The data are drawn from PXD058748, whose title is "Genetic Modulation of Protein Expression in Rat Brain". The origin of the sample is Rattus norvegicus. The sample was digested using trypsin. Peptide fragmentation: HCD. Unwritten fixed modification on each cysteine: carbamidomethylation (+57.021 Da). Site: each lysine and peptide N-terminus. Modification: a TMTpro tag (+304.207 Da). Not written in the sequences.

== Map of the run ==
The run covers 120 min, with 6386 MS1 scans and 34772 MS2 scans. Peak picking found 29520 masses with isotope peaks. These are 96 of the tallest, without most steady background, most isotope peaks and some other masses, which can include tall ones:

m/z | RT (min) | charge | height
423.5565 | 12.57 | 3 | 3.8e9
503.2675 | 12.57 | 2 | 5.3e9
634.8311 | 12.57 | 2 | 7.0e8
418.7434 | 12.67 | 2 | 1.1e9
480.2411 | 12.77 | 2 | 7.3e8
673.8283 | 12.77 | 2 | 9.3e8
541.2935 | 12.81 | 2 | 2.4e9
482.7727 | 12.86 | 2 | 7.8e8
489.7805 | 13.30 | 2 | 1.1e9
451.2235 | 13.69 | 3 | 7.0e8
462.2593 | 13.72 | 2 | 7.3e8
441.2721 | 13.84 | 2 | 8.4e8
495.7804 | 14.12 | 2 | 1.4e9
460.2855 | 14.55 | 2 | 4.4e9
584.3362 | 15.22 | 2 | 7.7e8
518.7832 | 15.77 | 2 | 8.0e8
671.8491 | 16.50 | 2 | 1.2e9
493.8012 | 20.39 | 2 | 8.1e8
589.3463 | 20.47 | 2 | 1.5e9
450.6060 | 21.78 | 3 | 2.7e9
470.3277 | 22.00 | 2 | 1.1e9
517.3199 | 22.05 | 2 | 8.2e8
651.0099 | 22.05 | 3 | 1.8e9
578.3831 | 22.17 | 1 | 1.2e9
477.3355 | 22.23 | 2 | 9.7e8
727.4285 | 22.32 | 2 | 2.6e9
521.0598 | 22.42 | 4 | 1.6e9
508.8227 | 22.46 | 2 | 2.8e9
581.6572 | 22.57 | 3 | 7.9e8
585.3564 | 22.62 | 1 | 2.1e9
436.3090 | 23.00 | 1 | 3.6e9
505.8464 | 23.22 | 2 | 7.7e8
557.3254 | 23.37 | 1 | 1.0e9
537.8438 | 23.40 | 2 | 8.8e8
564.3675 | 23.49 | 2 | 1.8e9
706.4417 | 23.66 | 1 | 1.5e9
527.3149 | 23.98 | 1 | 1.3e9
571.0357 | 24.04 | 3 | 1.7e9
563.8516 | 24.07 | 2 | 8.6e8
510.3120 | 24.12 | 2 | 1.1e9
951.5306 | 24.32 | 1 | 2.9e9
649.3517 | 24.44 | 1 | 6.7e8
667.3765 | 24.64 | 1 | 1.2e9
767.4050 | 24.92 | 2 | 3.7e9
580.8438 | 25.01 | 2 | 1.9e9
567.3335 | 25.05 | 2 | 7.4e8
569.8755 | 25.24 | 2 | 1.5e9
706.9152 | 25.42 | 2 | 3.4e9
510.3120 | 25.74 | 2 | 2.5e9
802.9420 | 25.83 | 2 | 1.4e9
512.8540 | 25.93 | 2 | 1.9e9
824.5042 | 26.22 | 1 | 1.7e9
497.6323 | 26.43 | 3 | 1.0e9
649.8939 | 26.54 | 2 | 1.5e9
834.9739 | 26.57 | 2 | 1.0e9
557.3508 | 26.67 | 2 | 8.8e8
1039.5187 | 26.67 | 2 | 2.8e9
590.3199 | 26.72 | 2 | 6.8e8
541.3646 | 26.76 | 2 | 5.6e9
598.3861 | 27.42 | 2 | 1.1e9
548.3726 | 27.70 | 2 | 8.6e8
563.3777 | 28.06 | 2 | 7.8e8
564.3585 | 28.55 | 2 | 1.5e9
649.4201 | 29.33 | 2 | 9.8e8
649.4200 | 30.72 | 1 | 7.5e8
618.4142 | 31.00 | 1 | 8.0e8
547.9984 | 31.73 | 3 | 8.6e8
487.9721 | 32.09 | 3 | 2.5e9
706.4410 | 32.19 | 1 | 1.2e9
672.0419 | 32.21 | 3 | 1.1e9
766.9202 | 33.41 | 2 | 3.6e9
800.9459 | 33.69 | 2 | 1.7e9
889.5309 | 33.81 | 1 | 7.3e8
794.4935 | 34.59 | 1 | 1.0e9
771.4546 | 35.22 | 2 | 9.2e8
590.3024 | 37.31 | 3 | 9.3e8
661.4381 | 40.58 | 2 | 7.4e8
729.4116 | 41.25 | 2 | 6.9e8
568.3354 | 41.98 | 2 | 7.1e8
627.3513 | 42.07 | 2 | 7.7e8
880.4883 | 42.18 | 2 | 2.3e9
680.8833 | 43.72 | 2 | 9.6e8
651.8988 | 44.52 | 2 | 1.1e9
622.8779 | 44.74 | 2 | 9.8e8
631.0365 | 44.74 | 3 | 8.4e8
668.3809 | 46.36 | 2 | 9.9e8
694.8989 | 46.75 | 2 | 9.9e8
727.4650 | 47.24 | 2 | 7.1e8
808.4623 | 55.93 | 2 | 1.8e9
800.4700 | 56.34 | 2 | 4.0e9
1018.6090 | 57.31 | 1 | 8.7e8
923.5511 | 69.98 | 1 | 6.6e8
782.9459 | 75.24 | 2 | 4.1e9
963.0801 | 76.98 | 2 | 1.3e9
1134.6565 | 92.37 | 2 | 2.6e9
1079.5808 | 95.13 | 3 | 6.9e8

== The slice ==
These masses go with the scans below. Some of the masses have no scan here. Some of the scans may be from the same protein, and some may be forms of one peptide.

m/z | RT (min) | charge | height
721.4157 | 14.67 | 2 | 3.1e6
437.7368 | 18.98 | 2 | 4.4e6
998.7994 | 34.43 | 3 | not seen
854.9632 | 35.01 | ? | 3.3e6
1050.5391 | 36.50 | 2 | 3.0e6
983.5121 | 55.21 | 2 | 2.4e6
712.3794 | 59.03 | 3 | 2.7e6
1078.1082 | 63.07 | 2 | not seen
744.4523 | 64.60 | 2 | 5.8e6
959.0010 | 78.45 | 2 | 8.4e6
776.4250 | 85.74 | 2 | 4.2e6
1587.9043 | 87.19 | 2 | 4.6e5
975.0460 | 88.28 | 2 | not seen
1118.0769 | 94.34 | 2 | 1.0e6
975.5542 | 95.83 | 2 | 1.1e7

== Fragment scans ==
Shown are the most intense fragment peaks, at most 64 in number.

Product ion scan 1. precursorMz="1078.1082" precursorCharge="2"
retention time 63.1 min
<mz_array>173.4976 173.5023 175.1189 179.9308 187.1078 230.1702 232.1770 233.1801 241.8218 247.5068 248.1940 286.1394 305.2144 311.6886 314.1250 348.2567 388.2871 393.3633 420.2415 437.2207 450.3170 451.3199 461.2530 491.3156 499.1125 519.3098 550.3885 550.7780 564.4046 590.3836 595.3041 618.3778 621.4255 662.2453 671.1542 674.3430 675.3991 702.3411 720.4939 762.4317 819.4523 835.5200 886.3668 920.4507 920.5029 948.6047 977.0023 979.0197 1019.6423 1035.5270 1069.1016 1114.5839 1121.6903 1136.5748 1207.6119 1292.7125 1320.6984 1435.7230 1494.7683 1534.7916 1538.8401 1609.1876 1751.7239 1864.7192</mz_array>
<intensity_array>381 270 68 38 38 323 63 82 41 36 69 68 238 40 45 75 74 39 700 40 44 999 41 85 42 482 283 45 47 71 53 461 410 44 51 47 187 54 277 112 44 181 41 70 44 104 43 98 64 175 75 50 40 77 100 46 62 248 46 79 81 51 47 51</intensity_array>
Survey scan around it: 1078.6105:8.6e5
Best match: DVVGSGTDTALDVAVK
Confidence: confident
Source protein: BCAS3 microtubule associated cell migration factor (Bcas3, A0A8I6GK77)
Peak annotations:
451.3199	y1 +K
550.3885	y2 +V
621.4255	y3 +A
720.4939	y4 +V
835.5200	y5 +D
948.6047	y6 +L
1019.6423	y7 +A
420.2415	b1 +D
519.3098	b2 +V
618.3778	b3 +V
675.3991	b4 +G
762.4317	b5 +S
819.4523	b6 +G
920.5029	b7 +T
1035.5270	b8 +D
1136.5748	b9 +T
1207.6119	b10 +A
1320.6984	b11 +L
1435.7230	b12 +D
1534.7916	b13 +V
491.3156	a2
590.3836	a3
1069.1016	parent-H2O++
286.1394	int DVA
305.2144	whole tag

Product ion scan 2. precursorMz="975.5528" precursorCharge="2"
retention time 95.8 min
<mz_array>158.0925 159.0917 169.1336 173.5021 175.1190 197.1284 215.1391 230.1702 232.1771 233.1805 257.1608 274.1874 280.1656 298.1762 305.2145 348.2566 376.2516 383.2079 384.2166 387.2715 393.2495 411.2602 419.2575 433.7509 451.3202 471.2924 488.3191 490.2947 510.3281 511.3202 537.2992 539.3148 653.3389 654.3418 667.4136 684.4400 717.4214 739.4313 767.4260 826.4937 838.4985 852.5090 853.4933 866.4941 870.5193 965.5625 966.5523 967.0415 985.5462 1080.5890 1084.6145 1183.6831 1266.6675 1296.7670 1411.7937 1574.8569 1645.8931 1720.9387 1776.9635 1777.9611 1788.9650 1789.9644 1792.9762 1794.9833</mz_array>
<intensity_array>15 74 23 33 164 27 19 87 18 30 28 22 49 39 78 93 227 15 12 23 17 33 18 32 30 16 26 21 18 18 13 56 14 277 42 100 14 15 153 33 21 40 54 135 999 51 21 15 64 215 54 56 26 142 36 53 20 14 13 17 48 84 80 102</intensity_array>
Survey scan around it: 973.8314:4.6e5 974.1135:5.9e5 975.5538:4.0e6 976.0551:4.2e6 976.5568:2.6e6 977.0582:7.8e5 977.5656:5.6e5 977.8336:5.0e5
Best match: AYDLVVDWPVTLVR
Confidence: confident
Source protein: NADH dehydrogenase [ubiquinone] 1 beta subcomplex subunit 10 (Ndufb10, A6HCX0)
Peak annotations:
175.1190	y1 +R
274.1874	y2 +V
387.2715	y3 +L
488.3191	y4 +T
684.4400	y6 +PV
870.5193	y7 +W
985.5462	y8 +D
1084.6145	y9 +V
1183.6831	y10 +V
1296.7670	y11 +L
1411.7937	y12 +D
1574.8569	y13 +Y
376.2516	b1 +A
539.3148	b2 +Y
654.3418	b3 +D
767.4260	b4 +L
866.4941	b5 +V
965.5625	b6 +V
1080.5890	b7 +D
1266.6675	b8 +W
158.0925	y1-NH3
257.1608	y2-NH3
471.2924	y4-NH3
667.4136	y6-NH3
852.5090	y7-H2O
853.4933	y7-NH3
348.2566	a1
511.3202	a2
739.4313	a4
838.4985	a5
966.5523	parent-H2O++
967.0415	parent-NH3++
169.1336	int PV-CO
197.1284	int PV
215.1391	int TL
280.1656	int PVT-H2O
298.1762	int PVT
383.2079	int WPV
411.2602	int PVTL
510.3281	int PVTLV
159.0917	immonium W
305.2145	whole tag

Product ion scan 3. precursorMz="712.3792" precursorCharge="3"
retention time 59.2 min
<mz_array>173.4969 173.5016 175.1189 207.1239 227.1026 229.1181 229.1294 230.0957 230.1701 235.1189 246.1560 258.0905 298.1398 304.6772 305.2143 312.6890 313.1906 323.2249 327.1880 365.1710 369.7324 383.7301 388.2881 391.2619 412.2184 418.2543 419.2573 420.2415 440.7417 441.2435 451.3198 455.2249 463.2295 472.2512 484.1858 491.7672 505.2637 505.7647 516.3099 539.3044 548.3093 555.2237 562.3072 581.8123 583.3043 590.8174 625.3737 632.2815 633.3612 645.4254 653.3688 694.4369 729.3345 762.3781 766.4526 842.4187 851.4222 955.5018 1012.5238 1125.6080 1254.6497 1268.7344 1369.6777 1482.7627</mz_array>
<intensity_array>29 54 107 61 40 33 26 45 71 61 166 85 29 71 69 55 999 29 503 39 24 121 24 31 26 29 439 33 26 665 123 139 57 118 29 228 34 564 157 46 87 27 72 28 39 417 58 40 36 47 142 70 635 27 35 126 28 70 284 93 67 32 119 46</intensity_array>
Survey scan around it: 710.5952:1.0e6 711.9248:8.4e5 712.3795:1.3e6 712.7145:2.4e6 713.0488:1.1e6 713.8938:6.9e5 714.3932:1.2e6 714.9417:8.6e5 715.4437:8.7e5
Best match: NPHIDEIGLIPCPEAR
Confidence: confident
Source protein: Protein prenyltransferase alpha subunit repeat containing 1, isoform CRA_b (Ptar1, A6I0N9)
Peak annotations:
175.1189	y1 +R
246.1560	y2 +A
472.2512	y4 +PE
632.2815	y5 +C
729.3345	y6 +P
365.1710	y6++
842.4187	y7 +I
955.5018	y8 +L
1012.5238	y9 +G
1125.6080	y10 +I
1254.6497	y11 +E
1369.6777	y12 +D
1482.7627	y13 +I
419.2573	b1 +N
516.3099	b2 +P
653.3688	b3 +H
327.1880	b3++
766.4526	b4 +I
383.7301	b4++
441.2435	b5++ +D
505.7647	b6++ +E
562.3072	b7++ +I
590.8174	b8++ +G
229.1294	y2-NH3
455.2249	y4-NH3
581.8123	b8-H2O++
391.2619	a1
625.3737	a3
207.1239	int PH-CO
227.1026	int PE
229.1181	int ID
230.0957	int PC-CO
235.1189	int PH
258.0905	int PC
298.1398	int PEA
463.2295	int PHID
484.1858	int PCPE
555.2237	int PCPEA
305.2143	whole tag

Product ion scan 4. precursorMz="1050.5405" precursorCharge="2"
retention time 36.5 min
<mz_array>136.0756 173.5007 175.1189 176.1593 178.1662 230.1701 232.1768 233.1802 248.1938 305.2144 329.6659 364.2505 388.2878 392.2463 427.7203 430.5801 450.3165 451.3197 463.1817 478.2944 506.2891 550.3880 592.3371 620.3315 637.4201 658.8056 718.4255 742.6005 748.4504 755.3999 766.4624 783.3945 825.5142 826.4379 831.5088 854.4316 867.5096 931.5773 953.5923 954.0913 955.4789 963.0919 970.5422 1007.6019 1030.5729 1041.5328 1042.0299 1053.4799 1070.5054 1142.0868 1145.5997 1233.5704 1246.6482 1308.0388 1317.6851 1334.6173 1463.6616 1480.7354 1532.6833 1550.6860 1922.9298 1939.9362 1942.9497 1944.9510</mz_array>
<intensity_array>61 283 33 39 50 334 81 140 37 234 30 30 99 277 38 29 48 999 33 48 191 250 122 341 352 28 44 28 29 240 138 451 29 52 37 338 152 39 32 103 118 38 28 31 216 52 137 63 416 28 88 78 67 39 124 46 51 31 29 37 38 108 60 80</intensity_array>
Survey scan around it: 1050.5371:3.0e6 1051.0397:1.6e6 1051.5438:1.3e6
Best match: SNNYATDYTESVK
Confidence: confident
Source protein: Ig-like domain-containing protein (A0ABK0L8V9)
Peak annotations:
451.3197	y1 +K
550.3880	y2 +V
637.4201	y3 +S
766.4624	y4 +E
867.5096	y5 +T
1030.5729	y6 +Y
1145.5997	y7 +D
1246.6482	y8 +T
1317.6851	y9 +A
1480.7354	y10 +Y
392.2463	b1 +S
506.2891	b2 +N
620.3315	b3 +N
783.3945	b4 +Y
854.4316	b5 +A
955.4789	b6 +T
1070.5054	b7 +D
1233.5704	b8 +Y
1334.6173	b9 +T
1463.6616	b10 +E
1550.6860	b11 +S
748.4504	y4-H2O
1053.4799	b7-NH3
1532.6833	b11-H2O
364.2505	a1
478.2944	a2
592.3371	a3
755.3999	a4
826.4379	a5
1041.5328	parent-H2O++
1042.0299	parent-NH3++
136.0756	immonium Y
305.2144	whole tag

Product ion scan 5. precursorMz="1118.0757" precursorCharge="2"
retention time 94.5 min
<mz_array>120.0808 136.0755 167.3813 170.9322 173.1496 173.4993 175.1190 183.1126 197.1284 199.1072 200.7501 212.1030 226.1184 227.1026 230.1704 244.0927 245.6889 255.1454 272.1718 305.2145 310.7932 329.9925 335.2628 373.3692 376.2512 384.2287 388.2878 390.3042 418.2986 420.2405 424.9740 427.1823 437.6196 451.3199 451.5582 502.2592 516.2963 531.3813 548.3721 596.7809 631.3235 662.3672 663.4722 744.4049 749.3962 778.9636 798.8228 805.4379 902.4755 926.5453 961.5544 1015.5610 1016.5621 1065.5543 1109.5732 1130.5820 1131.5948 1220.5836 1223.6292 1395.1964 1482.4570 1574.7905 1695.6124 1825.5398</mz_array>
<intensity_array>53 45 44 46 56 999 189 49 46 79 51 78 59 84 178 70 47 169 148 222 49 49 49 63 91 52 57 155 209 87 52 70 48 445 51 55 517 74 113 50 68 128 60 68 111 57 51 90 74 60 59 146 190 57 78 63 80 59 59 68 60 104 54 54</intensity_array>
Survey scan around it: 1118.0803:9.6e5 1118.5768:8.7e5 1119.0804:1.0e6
Best match: IEDSINEDLSLADLMPR
Confidence: confident
Source protein: Exosome RNA helicase MTR4 (Mtrex, A0A8I5ZXU0)
Peak annotations:
175.1190	y1 +R
272.1718	y2 +P
516.2963	y4 +LM
631.3235	y5 +D
902.4755	y8 +SLA
1015.5610	y9 +L
1130.5820	y10 +D
418.2986	b1 +I
662.3672	b3 +ED
749.3962	b4 +S
255.1454	y2-NH3
390.3042	a1
1109.5732	parent-NH3++
305.2145	whole tag
1131.5948	y10 isotope

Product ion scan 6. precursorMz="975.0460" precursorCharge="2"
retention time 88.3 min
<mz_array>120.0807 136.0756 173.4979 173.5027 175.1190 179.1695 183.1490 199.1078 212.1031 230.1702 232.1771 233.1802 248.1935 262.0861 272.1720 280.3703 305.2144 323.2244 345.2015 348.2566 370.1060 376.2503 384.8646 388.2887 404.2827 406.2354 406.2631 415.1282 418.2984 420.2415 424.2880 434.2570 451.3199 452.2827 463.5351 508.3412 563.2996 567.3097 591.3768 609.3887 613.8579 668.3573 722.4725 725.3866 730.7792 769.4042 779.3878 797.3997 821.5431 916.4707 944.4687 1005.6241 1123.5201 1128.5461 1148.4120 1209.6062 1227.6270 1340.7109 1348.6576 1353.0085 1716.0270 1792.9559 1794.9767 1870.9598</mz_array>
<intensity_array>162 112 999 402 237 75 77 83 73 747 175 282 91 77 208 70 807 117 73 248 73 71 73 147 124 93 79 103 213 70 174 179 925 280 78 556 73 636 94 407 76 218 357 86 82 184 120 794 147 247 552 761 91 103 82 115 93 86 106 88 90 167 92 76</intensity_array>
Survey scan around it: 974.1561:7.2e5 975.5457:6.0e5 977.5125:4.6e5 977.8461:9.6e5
Best match: FDTEFPSVLTGK
Confidence: confident
Source protein: RCG38117 (Chic1, A6IUY9)
Peak annotations:
451.3199	y1 +K
508.3412	y2 +G
609.3887	y3 +T
722.4725	y4 +L
821.5431	y5 +V
1005.6241	y7 +PS
452.2827	b1 +F
567.3097	b2 +D
668.3573	b3 +T
797.3997	b4 +E
944.4687	b5 +F
1128.5461	b7 +PS
1227.6270	b8 +V
1340.7109	b9 +L
591.3768	y3-H2O
779.3878	b4-H2O
1209.6062	b8-H2O
424.2880	a1
769.4042	a4
916.4707	a5
120.0807	immonium F
305.2144	whole tag

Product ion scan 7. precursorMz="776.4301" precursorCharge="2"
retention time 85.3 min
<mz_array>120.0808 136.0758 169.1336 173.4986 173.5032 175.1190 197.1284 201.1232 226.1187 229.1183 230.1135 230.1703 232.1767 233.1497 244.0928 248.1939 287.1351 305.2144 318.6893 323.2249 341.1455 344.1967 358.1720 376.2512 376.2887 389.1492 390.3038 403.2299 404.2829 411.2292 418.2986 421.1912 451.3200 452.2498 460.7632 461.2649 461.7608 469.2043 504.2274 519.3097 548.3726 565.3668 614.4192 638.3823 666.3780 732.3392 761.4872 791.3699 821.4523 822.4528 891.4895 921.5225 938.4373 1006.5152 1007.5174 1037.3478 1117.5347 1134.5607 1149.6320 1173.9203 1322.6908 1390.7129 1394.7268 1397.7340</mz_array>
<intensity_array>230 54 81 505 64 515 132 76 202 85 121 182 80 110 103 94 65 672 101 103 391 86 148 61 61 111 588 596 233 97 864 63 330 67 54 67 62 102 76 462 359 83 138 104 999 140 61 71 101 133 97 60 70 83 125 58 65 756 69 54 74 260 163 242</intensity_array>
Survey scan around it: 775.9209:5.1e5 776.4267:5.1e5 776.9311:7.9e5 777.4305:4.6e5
Best match: IPVFCIDVER
Confidence: confident
Source protein: Sorting nexin 14 (Snx14, A0A8I6AT69)
Peak annotations:
175.1190	y1 +R
403.2299	y3 +VE
791.3699	y6 +CID
938.4373	y7 +F
1134.5607	y9 +PV
418.2986	b1 +I
614.4192	b3 +PV
761.4872	b4 +F
921.5225	b5 +C
1149.6320	b7 +ID
287.1351	y2-NH3
1117.5347	y9-NH3
390.3038	a1
344.1967	int PVF
389.1492	int CID
421.1912	int FCI
504.2274	int PVFC
732.3392	int PVFCID
120.0808	immonium F
305.2144	whole tag

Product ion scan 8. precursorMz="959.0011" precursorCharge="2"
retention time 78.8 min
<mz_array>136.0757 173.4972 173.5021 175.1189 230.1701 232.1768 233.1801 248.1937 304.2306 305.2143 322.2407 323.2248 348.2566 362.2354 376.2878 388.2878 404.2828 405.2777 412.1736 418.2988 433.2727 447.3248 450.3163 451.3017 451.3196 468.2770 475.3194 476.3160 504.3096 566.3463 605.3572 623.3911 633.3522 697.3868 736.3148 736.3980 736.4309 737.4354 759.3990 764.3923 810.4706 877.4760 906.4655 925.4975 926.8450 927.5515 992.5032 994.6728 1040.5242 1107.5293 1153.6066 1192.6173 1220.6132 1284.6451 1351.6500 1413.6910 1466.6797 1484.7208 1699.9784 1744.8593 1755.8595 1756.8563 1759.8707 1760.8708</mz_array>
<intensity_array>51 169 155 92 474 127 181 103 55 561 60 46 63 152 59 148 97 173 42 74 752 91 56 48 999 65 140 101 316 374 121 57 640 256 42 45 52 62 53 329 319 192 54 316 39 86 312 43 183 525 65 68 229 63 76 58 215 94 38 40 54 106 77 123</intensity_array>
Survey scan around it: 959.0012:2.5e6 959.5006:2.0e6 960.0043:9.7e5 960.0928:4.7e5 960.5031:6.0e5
Best match: QAEMLDDLMDK
Confidence: confident
Source protein: Adenylate kinase 2, mitochondrial (Ak2, P29410)
Peak annotations:
451.3196	y1 +K
566.3463	y2 +D
697.3868	y3 +M
810.4706	y4 +L
925.4975	y5 +D
1040.5242	y6 +D
1153.6066	y7 +L
1284.6451	y8 +M
1413.6910	y9 +E
1484.7208	y10 +A
433.2727	b1 +Q
504.3096	b2 +A
633.3522	b3 +E
764.3923	b4 +M
877.4760	b5 +L
992.5032	b6 +D
1107.5293	b7 +D
1220.6132	b8 +L
1351.6500	b9 +M
1466.6797	b10 +D
405.2777	a1
476.3160	a2
605.3572	a3
736.3980	a4
1192.6173	a8
305.2143	whole tag

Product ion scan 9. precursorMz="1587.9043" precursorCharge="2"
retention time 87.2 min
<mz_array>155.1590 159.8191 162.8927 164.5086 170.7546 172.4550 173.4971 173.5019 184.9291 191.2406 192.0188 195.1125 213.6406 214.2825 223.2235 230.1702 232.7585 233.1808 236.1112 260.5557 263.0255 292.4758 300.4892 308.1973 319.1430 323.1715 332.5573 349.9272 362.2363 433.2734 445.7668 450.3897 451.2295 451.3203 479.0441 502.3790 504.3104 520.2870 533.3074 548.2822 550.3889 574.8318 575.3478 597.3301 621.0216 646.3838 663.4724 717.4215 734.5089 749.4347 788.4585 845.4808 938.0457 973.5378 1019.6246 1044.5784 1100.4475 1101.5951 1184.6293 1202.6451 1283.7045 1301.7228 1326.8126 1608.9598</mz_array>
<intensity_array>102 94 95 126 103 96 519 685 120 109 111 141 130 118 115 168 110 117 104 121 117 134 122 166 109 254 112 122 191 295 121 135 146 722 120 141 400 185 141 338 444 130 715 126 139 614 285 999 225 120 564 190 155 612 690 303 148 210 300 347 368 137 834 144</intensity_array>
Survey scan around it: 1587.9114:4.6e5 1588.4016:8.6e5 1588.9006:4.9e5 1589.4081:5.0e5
Best match: GAAAAAAGQAGTVPPGAPGAPPLPGMAIVK
Confidence: confident
Source protein: Transcription intermediary factor 1-beta (Trim28, O08629)
Peak annotations:
451.3203	y1 +K
550.3889	y2 +V
663.4724	y3 +I
734.5089	y4 +A
1019.6246	y7 +PGM
1326.8126	y10 +PPL
362.2363	b1 +G
433.2734	b2 +A
504.3104	b3 +A
575.3478	b4 +A
646.3838	b5 +A
717.4215	b6 +A
788.4585	b7 +A
845.4808	b8 +G
973.5378	b9 +Q
1044.5784	b10 +A
1101.5951	b11 +G
1202.6451	b12 +T
1301.7228	b13 +V
1184.6293	b12-H2O
1283.7045	b13-H2O
195.1125	int PP
308.1973	int PPL
323.1715	int PPGA
451.2295	int PGAPGA
533.3074	int PGAPPL

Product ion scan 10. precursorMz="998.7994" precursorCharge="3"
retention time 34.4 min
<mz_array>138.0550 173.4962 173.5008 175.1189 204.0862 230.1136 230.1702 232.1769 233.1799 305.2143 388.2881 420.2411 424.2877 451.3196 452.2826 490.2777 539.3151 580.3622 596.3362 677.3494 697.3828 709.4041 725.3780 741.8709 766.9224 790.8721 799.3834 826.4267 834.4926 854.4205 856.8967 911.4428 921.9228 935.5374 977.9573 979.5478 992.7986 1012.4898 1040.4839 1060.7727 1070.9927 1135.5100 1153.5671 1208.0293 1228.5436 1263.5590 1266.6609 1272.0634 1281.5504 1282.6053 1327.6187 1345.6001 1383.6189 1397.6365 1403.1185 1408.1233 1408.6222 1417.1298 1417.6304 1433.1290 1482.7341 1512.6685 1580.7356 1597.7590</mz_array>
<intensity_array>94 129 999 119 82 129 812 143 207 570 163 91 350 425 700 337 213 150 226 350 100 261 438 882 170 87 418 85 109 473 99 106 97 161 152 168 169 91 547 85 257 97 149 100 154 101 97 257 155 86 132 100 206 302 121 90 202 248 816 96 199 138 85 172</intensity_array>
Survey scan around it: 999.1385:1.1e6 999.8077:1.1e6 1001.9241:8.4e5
Best match: FSGEEGEIEDDESGTENREEK
Confidence: confident
Source protein: Thyroid hormone receptor-associated protein 3 (Thrap3, Q5M7V8)
Peak annotations:
451.3196	y1 +K
580.3622	y2 +E
709.4041	y3 +E
979.5478	y5 +NR
490.2777	y5++
1266.6609	y8 +GTE
677.3494	y9++ +S
1482.7341	y10 +E
741.8709	y10++
1597.7590	y11 +D
799.3834	y11++
856.8967	y12++ +D
977.9573	y14++ +IE
1070.9927	y16++ +GE
1135.5100	y17++ +E
1228.5436	y19++ +GE
1272.0634	y20++ +S
452.2826	b1 +F
539.3151	b2 +S
596.3362	b3 +G
725.3780	b4 +E
854.4205	b5 +E
911.4428	b6 +G
1040.4839	b7 +E
1153.5671	b8 +I
1282.6053	b9 +E
1397.6365	b10 +D
1512.6685	b11 +D
1208.0293	b19++
1580.7356	y11-NH3
790.8721	y11-NH3++
424.2877	a1
697.3828	a4
826.4267	a5
1012.4898	a7
992.7986	parent-H2O+++
305.2143	whole tag

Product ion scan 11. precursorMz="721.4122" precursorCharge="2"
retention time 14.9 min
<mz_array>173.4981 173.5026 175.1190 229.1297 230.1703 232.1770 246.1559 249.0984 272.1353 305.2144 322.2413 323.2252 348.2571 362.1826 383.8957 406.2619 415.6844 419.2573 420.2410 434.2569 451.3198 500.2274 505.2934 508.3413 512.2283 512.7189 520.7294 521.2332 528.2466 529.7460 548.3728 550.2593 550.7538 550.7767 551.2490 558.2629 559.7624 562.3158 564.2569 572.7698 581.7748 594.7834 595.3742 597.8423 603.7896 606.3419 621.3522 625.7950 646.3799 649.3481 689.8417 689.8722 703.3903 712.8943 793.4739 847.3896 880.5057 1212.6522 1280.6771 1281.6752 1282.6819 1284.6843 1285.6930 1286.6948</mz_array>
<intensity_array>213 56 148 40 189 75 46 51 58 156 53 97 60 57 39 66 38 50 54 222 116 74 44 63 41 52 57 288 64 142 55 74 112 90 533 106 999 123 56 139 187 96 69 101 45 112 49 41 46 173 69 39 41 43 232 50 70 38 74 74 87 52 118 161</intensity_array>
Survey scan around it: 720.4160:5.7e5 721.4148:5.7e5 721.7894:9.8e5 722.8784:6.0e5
Best match: EQSPTSGK
Confidence: fairly confident
Source protein: Nitric oxide synthase 1 (Nos1, P29476)
Peak annotations:
451.3198	y1 +K
508.3413	y2 +G
595.3742	y3 +S
793.4739	y5 +PT
880.5057	y6 +S
434.2569	b1 +E
562.3158	b2 +Q
649.3481	b3 +S
406.2619	a1
621.3522	a3
712.8943	parent-NH3++
305.2144	whole tag

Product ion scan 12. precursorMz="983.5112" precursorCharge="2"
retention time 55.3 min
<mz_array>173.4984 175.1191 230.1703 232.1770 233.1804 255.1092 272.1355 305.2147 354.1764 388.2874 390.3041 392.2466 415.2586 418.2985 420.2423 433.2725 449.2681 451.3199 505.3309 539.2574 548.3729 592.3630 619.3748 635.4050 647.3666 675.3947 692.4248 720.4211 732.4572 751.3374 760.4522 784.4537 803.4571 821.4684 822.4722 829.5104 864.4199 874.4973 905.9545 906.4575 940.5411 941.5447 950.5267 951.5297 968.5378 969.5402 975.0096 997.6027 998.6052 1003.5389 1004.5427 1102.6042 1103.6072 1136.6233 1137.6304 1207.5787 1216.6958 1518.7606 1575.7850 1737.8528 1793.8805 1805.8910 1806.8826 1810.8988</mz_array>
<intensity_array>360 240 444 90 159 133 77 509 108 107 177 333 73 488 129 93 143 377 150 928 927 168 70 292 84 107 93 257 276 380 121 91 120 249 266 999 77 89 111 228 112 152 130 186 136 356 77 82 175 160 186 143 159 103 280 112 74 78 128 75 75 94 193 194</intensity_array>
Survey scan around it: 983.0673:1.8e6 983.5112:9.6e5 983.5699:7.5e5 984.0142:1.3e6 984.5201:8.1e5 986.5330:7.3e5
Best match: SGPTLNEVIPDSYNR
Confidence: confident
Source protein: AT hook containing transcription factor 1 (Ahctf1, A0A0G2K160)
Peak annotations:
175.1191	y1 +R
539.2574	y4 +SYN
751.3374	y6 +PD
864.4199	y7 +I
392.2466	b1 +S
449.2681	b2 +G
647.3666	b4 +PT
760.4522	b5 +L
874.4973	b6 +N
1003.5389	b7 +E
1102.6042	b8 +V
272.1355	y2-NH3
619.3748	a4
975.0096	parent-NH3++
305.2147	whole tag
1004.5427	b7 isotope
1103.6072	b8 isotope
Likely co-fragmented peptide: ISSQTFPAPPSPK [z=2] - y1 451.3199, b2 505.3309, y2 548.3729, b3 592.3630, y3 635.4050, b4 720.4211, y4 732.4572, b5 821.4684, y5 829.5104, b6 968.5378, y7 997.6027, b8 1136.6233

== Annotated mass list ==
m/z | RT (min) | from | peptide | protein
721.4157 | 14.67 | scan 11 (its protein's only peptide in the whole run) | EQSPTSGK | Nos1 (rests on one peptide)
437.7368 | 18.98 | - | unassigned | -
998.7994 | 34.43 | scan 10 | FSGEEGEIEDDESGTENREEK | Thrap3
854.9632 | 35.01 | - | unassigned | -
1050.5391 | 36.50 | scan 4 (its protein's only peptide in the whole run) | SNNYATDYTESVK | Ig-like domain-containing protein (A0ABK0L8V9) (rests on one peptide)
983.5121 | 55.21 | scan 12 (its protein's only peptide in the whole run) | SGPTLNEVIPDSYNR | Ahctf1 (rests on one peptide)
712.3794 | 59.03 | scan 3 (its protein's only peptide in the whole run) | NPHIDEIGLIPCPEAR | Ptar1 (rests on one peptide)
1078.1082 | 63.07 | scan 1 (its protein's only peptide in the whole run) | DVVGSGTDTALDVAVK | Bcas3 (rests on one peptide)
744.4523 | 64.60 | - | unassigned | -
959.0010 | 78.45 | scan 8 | QAEMLDDLMDK | Ak2
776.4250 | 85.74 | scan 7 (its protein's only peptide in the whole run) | IPVFCIDVER | Snx14 (rests on one peptide)
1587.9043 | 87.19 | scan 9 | GAAAAAAGQAGTVPPGAPGAPPLPGMAIVK | Trim28
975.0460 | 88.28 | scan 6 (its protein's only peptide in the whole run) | FDTEFPSVLTGK | Chic1 (rests on one peptide)
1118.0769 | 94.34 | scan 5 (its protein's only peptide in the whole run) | IEDSINEDLSLADLMPR | Mtrex (rests on one peptide)
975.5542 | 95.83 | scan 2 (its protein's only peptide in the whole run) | AYDLVVDWPVTLVR | Ndufb10 (rests on one peptide)